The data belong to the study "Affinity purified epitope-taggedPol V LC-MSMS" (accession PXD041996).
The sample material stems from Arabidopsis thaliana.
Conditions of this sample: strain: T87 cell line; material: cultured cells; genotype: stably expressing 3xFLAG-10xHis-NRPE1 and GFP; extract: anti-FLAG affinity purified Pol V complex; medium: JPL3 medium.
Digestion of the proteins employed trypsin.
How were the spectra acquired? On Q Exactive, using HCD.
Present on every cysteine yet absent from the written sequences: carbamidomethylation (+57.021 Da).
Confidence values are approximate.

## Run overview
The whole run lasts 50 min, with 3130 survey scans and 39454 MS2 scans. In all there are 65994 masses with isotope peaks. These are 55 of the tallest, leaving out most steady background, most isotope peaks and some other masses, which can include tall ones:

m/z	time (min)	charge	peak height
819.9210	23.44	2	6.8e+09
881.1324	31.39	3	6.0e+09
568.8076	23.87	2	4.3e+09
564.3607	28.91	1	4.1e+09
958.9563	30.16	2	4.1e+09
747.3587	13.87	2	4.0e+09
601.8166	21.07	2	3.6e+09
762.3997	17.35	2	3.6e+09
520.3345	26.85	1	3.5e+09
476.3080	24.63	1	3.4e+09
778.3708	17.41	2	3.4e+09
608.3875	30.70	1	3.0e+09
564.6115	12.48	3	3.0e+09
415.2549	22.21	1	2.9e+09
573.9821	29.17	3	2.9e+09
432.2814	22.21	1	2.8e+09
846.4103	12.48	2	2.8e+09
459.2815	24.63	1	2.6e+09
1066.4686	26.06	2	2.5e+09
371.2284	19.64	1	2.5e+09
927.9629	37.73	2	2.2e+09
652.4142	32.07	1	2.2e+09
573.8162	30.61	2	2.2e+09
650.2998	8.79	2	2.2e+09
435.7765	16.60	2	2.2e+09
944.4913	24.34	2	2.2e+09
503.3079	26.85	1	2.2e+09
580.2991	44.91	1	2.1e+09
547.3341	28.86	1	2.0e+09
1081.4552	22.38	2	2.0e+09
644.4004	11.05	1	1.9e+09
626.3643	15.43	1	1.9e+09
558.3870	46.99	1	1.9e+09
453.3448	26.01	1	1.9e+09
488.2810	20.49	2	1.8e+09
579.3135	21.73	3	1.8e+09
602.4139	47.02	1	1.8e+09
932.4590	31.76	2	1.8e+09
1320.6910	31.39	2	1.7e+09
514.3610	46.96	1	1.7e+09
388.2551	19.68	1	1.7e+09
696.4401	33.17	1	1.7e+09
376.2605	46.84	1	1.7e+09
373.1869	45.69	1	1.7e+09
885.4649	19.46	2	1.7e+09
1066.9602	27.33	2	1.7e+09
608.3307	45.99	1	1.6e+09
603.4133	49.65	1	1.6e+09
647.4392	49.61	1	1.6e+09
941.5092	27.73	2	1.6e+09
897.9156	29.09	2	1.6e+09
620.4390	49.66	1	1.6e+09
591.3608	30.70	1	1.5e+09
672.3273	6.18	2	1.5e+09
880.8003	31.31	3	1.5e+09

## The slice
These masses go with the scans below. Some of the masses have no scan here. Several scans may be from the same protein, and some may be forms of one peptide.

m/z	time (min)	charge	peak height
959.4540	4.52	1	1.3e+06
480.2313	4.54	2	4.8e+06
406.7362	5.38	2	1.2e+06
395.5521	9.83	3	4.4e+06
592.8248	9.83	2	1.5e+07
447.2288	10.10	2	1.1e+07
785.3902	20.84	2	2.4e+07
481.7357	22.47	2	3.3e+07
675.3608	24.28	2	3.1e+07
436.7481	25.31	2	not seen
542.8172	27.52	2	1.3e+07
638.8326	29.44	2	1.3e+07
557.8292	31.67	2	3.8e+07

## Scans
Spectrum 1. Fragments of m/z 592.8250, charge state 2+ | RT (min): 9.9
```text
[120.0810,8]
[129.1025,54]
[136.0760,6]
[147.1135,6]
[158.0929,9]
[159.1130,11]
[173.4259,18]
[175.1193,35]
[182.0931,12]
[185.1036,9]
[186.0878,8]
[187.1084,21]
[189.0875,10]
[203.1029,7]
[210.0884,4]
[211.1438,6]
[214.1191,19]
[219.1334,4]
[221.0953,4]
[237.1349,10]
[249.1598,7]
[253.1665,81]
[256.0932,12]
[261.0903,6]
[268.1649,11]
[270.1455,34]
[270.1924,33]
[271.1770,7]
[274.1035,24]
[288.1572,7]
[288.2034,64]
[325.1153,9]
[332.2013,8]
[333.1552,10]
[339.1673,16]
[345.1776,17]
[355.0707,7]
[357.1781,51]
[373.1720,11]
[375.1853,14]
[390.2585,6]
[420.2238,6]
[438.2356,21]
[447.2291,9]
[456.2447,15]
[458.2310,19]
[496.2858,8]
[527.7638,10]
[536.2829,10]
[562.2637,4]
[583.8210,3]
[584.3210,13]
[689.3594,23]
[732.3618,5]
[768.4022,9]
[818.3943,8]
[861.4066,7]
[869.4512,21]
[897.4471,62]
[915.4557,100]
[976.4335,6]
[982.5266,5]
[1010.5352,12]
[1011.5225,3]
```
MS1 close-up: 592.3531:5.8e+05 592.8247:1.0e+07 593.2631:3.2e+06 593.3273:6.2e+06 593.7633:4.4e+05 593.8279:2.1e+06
Peak identities: 158.09 is y1-NH3+; 175.12 is y1+; 253.17 is b2-NH3+; 270.19 is b2+; 271.18 is y2-NH3+; 288.20 is y2+; 339.17 is NEL-H2O internal; 357.18 is NEL internal; 458.23 is y8++; 496.29 is b4+; 527.76 is y9-NH3++; 536.28 is y9++; 583.82 is prec-H2O++; 689.36 is y6+; 768.40 is b7+; 818.39 is y7+; 869.45 is a8+; 897.45 is b8+; 915.46 is y8+; 1010.54 is b9+
Top candidate: IRPEGTNELR (0.99)

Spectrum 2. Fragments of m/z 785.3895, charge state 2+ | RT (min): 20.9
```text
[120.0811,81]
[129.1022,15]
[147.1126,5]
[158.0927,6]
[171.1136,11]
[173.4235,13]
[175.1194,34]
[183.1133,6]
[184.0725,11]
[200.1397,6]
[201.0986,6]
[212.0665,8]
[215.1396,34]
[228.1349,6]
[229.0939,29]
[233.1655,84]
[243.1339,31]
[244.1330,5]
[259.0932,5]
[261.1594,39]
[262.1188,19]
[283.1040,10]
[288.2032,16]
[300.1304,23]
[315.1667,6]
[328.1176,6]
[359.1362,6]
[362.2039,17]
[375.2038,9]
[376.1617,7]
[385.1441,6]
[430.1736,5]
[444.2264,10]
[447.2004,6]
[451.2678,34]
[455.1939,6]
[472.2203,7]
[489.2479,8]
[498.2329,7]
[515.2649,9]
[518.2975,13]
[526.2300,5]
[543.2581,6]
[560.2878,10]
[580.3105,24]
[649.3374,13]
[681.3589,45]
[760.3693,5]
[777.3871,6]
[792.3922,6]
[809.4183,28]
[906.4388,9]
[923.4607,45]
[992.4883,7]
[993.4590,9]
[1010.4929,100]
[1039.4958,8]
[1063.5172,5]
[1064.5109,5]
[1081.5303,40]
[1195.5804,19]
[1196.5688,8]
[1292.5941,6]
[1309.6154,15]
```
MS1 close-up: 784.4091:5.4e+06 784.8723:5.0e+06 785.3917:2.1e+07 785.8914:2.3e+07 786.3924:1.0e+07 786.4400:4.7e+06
Peak identities: 120.08 is imm(F); 158.09 is y1-NH3+; 175.12 is y1+; 201.10 is NN-CO internal; 229.09 is NN internal; 233.17 is a2+; 261.16 is b2+; 262.12 is FN internal; 288.20 is y2+; 300.13 is NNA internal; 375.20 is b3+; 376.16 is FNN internal; 447.20 is FNNA internal; 451.27 is y3+; 472.22 is b4-NH3+; 489.25 is b4+; 543.26 is b5-NH3+; 560.29 is b5+; 580.31 is y4+; 681.36 is y5+; 792.39 is y6-NH3+; 809.42 is y6+; 906.44 is y7-NH3+; 923.46 is y7+; 992.49 is y8-H2O+; 993.46 is y8-NH3+; 1010.49 is y8+; 1063.52 is y9-H2O+; 1064.51 is y9-NH3+; 1081.53 is y9+; 1195.58 is y10+; 1292.59 is y11-NH3+; 1309.62 is y11+
Top candidate: LFNNASNQTEYLR (0.99)

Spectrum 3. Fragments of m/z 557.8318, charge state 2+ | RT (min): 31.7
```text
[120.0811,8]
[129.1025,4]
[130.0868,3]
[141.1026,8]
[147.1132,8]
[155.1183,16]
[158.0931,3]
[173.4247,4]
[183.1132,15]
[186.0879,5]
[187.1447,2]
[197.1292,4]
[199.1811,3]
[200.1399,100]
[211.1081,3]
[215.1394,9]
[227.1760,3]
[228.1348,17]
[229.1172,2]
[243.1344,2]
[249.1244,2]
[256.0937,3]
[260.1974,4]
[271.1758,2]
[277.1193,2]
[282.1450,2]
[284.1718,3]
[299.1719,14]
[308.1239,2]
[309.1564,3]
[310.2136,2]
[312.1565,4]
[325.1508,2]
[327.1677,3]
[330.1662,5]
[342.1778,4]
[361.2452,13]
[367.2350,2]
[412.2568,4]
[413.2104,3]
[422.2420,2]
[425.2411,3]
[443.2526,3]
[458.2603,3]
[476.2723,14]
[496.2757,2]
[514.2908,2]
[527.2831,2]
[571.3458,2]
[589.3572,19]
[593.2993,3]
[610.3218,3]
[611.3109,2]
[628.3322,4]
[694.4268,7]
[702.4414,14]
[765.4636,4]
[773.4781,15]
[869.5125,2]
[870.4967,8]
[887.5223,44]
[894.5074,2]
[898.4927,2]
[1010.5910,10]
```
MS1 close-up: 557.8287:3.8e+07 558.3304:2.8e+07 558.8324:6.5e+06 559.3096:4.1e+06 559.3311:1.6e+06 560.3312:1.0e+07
Peak identities: 129.10 is y1-H2O+; 130.09 is y1-NH3+; 147.11 is y1+; 158.09 is NA-CO internal; 186.09 is NA internal; 187.14 is TL-CO internal; 197.13 is TL-H2O internal; 199.18 is LL-CO internal; 200.14 is a2+; 211.11 is b2-NH3+; 215.14 is TL internal; 227.18 is LL internal; 228.13 is b2+; 229.12 is LD internal; 260.20 is y2+; 299.17 is INA internal; 312.16 is LDT-H2O internal; 325.15 is b3-NH3+; 330.17 is LDT internal; 342.18 is b3+; 361.25 is y3+; 412.26 is INAL internal; 413.21 is b4+; 443.25 is LLDT internal; 458.26 is y4-H2O+; 476.27 is y4+; 571.35 is y5-H2O+; 589.36 is y5+; 702.44 is y6+; 773.48 is y7+; 869.51 is y8-H2O+; 870.50 is y8-NH3+; 887.52 is y8+
Top candidate: NINALLDTLK (0.90)

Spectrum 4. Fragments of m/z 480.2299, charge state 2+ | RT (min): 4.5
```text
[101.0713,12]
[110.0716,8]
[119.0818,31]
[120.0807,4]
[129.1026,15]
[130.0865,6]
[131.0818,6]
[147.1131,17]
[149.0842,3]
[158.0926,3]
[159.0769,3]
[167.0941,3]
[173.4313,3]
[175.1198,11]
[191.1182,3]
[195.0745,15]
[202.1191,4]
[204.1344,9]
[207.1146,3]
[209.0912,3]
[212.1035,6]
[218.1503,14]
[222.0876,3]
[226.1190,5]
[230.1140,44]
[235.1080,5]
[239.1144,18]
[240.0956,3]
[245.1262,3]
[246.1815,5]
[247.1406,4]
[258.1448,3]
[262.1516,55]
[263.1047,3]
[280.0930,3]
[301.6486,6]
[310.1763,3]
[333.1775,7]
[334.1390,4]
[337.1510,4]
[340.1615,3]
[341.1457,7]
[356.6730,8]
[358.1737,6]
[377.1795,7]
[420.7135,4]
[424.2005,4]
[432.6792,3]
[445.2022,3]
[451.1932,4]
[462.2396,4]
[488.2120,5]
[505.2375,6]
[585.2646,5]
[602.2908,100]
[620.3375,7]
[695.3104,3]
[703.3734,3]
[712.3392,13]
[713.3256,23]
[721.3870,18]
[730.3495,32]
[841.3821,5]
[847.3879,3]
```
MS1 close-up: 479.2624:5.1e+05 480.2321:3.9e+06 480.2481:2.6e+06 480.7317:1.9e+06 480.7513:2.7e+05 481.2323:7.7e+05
Peak identities: 101.07 is imm(Q); 158.09 is y1-NH3+; 175.12 is y1+; 202.12 is a2+; 212.10 is b2-H2O+; 226.12 is QP internal; 230.11 is b2+; 245.13 is y2-NH3+; 262.15 is y2+; 301.65 is y5++; 340.16 is b3-H2O+; 341.15 is b3-NH3+; 356.67 is y6-H2O++; 358.17 is b3+; 377.18 is y3+; 488.21 is y4-NH3+; 505.24 is y4+; 585.26 is y5-NH3+; 602.29 is y5+; 712.34 is y6-H2O+; 713.33 is y6-NH3+; 730.35 is y6+; 841.38 is y7-NH3+
Top candidate: TQQPQDSR (0.99)

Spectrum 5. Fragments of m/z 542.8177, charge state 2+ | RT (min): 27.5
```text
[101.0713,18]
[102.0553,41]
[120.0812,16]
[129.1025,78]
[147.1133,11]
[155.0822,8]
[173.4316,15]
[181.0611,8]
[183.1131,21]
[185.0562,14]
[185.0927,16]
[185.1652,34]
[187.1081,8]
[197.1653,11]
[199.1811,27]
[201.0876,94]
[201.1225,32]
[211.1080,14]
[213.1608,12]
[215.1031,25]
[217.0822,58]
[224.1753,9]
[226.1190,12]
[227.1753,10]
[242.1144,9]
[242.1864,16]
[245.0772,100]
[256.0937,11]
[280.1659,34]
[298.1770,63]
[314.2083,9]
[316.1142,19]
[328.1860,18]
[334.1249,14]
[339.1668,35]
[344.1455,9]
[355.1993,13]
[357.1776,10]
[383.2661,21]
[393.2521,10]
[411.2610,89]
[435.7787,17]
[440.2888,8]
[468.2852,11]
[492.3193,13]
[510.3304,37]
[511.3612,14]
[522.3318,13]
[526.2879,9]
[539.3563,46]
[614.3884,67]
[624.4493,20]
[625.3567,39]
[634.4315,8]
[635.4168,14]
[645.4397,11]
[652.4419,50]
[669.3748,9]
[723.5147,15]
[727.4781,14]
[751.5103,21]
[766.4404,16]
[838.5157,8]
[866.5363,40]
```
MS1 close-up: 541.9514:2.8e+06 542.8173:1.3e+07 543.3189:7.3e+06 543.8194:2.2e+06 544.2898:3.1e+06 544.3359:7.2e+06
Peak identities: 102.06 is imm(E); 201.09 is y2-H2O+; 224.18 is b2-H2O+; 242.19 is b2+; 280.17 is LPS-H2O internal; 298.18 is LPS internal; 314.21 is SIL internal; 316.11 is y3-H2O+; 328.19 is LVD internal; 334.12 is y3+; 344.15 is VDE internal; 411.26 is LPSI internal; 510.33 is PSILV internal; 511.36 is a5+; 522.33 is b5-NH3+; 539.36 is b5+; 624.45 is a6+; 625.36 is PSILVD internal; 634.43 is b6-H2O+; 635.42 is b6-NH3+; 652.44 is b6+; 723.51 is a7+; 751.51 is b7+; 866.54 is b8+
Top candidate: KLPSILVDEA (0.99)

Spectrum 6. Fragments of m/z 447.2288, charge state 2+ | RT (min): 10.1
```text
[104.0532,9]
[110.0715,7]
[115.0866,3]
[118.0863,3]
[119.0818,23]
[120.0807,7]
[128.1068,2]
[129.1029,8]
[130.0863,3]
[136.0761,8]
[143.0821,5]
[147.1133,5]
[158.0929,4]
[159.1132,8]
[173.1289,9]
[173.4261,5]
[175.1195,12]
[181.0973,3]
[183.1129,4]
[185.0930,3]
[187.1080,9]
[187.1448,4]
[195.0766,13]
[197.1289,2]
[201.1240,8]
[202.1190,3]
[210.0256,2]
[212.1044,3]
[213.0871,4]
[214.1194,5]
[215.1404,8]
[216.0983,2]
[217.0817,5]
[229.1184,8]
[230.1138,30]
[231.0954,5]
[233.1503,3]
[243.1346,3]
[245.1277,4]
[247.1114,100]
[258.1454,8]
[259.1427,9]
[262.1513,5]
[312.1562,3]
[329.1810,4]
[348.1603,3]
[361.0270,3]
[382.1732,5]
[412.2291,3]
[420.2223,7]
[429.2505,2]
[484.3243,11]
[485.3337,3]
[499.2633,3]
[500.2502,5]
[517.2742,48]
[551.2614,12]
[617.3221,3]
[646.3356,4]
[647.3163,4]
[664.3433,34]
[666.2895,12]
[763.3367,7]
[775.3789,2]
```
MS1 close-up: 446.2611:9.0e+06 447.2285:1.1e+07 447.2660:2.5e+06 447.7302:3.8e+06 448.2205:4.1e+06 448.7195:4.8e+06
Peak identities: 120.08 is imm(F); 158.09 is y1-NH3+; 175.12 is y1+; 202.12 is a2+; 212.10 is b2-H2O+; 213.09 is b2-NH3+; 230.11 is b2+; 245.13 is y2-NH3+; 259.14 is y5++; 262.15 is y2+; 420.22 is y4+; 499.26 is y5-H2O+; 500.25 is y5-NH3+; 517.27 is y5+; 646.34 is y6-H2O+; 647.32 is y6-NH3+; 664.34 is y6+; 775.38 is y7-NH3+
Top candidate: TQFPSASR (0.99)

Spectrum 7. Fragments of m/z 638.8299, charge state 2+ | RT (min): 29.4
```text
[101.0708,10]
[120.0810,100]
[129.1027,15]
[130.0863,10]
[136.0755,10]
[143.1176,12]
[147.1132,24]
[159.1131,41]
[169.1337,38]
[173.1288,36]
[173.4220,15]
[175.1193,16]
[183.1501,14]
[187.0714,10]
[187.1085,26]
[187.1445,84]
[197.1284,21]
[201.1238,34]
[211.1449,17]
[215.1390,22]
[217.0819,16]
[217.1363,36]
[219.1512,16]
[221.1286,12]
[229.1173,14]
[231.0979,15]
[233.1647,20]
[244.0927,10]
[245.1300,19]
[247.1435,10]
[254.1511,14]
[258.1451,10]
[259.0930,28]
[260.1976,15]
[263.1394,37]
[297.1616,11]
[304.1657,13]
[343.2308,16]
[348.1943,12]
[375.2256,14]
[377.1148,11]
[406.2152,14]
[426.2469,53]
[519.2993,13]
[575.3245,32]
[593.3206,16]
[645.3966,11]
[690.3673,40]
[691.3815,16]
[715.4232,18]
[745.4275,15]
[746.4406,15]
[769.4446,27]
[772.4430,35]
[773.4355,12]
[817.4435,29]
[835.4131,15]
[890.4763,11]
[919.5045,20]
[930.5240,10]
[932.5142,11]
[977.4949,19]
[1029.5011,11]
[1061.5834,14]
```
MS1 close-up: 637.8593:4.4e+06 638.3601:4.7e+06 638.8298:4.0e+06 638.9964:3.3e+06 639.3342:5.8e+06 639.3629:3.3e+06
Peak identities: 129.10 is y1-H2O+; 130.09 is y1-NH3+; 147.11 is y1+; 187.07 is b2+; 260.20 is y2+; 375.23 is y3+; 890.48 is y7+; 977.49 is y8+
Top candidate: EGISCELIDLK (0.90)

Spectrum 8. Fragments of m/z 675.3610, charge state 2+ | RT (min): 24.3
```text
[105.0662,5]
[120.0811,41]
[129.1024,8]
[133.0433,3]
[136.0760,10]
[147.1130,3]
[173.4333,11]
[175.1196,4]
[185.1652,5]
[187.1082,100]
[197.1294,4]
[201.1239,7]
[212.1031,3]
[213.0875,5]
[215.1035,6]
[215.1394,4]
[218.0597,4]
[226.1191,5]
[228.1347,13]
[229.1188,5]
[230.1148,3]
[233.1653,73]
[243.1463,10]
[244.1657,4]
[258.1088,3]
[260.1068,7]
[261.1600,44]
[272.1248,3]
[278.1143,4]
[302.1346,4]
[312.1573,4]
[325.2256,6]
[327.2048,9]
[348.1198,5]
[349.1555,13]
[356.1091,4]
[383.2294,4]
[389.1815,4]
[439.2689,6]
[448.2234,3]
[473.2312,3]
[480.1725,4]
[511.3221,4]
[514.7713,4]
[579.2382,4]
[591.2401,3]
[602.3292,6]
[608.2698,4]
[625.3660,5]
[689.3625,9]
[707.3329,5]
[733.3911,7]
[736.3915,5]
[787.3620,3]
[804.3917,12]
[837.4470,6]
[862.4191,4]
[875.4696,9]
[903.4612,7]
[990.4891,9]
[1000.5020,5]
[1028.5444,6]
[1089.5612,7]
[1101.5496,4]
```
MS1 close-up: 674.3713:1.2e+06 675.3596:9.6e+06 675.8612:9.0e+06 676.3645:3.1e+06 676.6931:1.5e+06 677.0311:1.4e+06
Peak identities: 120.08 is imm(F); 136.08 is imm(Y); 187.11 is y2+; 197.13 is PV internal; 215.10 is VD internal; 233.17 is a2+; 243.15 is b2-H2O+; 261.16 is b2+; 278.11 is YN internal; 302.13 is VDS internal; 325.23 is KPV internal; 383.23 is y4+; 439.27 is NKPV internal; 480.17 is DSYN internal; 511.32 is y5+; 625.37 is y6+; 707.33 is b6-H2O+; 875.47 is y8+; 990.49 is y9+; 1089.56 is y10+
Top candidate: FLVDSYNKPVPA (0.99)

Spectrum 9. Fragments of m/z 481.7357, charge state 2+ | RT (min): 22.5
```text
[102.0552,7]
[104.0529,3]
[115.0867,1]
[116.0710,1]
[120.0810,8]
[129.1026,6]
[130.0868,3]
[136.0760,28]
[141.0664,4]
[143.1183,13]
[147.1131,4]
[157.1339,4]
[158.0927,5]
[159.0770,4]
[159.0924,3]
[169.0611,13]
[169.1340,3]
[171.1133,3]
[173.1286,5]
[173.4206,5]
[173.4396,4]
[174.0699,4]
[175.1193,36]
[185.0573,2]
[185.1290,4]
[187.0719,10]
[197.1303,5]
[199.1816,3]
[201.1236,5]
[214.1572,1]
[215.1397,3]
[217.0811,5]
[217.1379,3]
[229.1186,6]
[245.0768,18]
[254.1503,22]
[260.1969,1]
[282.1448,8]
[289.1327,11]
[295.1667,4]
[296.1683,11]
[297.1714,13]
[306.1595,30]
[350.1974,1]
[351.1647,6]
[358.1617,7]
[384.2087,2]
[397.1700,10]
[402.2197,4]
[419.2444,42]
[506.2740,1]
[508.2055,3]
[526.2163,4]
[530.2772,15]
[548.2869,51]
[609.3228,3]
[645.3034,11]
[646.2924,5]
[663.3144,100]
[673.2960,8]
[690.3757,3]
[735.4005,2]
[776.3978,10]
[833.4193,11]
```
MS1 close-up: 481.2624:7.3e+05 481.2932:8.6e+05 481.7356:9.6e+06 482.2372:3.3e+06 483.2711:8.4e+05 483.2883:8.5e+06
Peak identities: 102.06 is a1+; 104.05 is imm(M); 143.12 is GI-CO internal; 158.09 is y1-NH3+; 159.08 is a2+; 169.06 is b2-H2O+; 171.11 is GI internal; 175.12 is y1+; 187.07 is b2+; 201.12 is ID-CO internal; 217.08 is DE-CO internal; 229.12 is ID internal; 245.08 is DE internal; 282.14 is b3-H2O+; 289.13 is y2-NH3+; 306.16 is y2+; 358.16 is IDE internal; 397.17 is b4-H2O+; 402.22 is y3-NH3+; 419.24 is y3+; 526.22 is b5-H2O+; 530.28 is y4-H2O+; 548.29 is y4+; 645.30 is y5-H2O+; 646.29 is y5-NH3+; 663.31 is y5+; 776.40 is y6+; 833.42 is y7+
Top candidate: EGIDELMR (0.99)

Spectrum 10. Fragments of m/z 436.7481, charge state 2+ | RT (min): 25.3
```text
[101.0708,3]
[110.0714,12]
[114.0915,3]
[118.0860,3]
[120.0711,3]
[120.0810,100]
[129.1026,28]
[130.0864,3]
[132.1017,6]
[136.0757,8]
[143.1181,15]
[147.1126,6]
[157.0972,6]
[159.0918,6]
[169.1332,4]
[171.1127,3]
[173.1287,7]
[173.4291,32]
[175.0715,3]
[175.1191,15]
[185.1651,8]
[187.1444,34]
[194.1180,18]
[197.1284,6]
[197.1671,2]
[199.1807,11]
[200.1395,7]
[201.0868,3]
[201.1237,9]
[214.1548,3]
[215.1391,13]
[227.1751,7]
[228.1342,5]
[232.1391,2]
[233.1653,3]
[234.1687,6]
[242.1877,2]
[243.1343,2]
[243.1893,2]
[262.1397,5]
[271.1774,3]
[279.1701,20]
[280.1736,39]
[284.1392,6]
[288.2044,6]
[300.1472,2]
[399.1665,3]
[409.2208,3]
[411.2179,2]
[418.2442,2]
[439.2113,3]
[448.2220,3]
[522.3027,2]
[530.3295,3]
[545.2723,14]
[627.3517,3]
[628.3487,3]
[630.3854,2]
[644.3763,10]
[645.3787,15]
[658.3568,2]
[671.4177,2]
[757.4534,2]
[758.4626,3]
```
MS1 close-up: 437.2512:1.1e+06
Peak identities: 129.10 is y1-H2O+; 130.09 is y1-NH3+; 147.11 is y1+; 159.09 is imm(W); 187.14 is a2+; 197.13 is b2-H2O+; 215.14 is b2+; 262.14 is y2+; 448.22 is y3+; 545.27 is y4+; 658.36 is y5+
Top candidate: TLLPWDK (0.50); else TLIPWDK (0.50)
I/L variants: identical fragment masses.

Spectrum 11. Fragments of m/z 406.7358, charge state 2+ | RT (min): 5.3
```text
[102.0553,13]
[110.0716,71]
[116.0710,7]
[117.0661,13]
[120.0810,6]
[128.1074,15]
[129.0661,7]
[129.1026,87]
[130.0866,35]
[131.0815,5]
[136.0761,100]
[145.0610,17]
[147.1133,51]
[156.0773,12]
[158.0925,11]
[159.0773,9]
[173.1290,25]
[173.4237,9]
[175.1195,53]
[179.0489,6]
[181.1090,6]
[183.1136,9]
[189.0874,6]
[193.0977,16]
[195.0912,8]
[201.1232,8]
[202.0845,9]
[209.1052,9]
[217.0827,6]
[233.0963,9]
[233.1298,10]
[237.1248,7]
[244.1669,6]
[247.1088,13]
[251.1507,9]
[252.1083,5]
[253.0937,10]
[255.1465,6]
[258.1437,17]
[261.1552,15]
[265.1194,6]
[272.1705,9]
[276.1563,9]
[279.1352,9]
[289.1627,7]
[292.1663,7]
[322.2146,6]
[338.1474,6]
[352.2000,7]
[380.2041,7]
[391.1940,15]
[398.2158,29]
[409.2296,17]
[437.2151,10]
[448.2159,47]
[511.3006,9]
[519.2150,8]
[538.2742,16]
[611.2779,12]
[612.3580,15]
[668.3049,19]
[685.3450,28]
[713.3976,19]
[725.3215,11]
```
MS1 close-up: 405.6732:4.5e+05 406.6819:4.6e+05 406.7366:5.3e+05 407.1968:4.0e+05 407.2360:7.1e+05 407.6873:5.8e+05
Peak identities: 110.07 is imm(H); 129.10 is y1-H2O+; 130.09 is y1-NH3+; 147.11 is y1+; 173.13 is a2+; 183.11 is b2-H2O+; 201.12 is b2+; 252.11 is HGG internal; 261.16 is y3+; 352.20 is TLH internal; 380.20 is y4-H2O+; 398.22 is y4+; 511.30 is y5+; 713.40 is y7+
Top candidate: VTTLHGGK (0.99)

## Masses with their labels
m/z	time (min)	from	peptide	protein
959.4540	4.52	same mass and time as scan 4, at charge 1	TQQPQDSR	Mediator of RNA polymerase II transcription subunit 15a-like protein (A0A1P8AV92)
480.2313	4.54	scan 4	TQQPQDSR	Mediator of RNA polymerase II transcription subunit 15a-like protein (A0A1P8AV92)
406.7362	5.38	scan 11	VTTLHGGK	RH21
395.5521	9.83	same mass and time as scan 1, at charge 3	IRPEGTNELR	Mediator of RNA polymerase II transcription subunit 15a-like protein (A0A1P8AV92)
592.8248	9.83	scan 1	IRPEGTNELR	Mediator of RNA polymerase II transcription subunit 15a-like protein (A0A1P8AV92)
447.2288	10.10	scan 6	TQFPSASR	Mediator of RNA polymerase II transcription subunit 15a-like protein (A0A1P8AV92)
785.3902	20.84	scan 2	LFNNASNQTEYLR	Mediator of RNA polymerase II transcription subunit 15a-like protein (A0A1P8AV92)
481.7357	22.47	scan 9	EGIDELMR	Mediator of RNA polymerase II transcription subunit 15a-like protein (A0A1P8AV92)
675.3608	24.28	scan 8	FLVDSYNKPVPA	VHA-F
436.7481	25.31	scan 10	TLLPWDK (I or L uncertain)	BCDH BETA1 (or a close relative)
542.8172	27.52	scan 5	KLPSILVDEA	PAB1 (or a close relative)
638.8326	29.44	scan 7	EGISCELIDLK	BCDH BETA1 (or a close relative)
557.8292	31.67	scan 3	NINALLDTLK	Mediator of RNA polymerase II transcription subunit 15a-like protein (A0A1P8AV92)

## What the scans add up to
- Scans 1, 2, 3, 4, 6 and 9: 6 peptides of Mediator of RNA polymerase II transcription subunit 15a-like protein (At1g15790, A0A1P8AV92). These scans cover residues 9-16, 34-43, 53-65, 114-121, 124-133 and 142-149 of its 189 residues.
- Scans 7 and 10: 2 peptides of 2-oxoisovalerate dehydrogenase subunit beta 1, mitochondrial (BCDH BETA1, Q9SAV3). These scans cover residues 255-272 of its 352 residues. Each could also come from a close relative.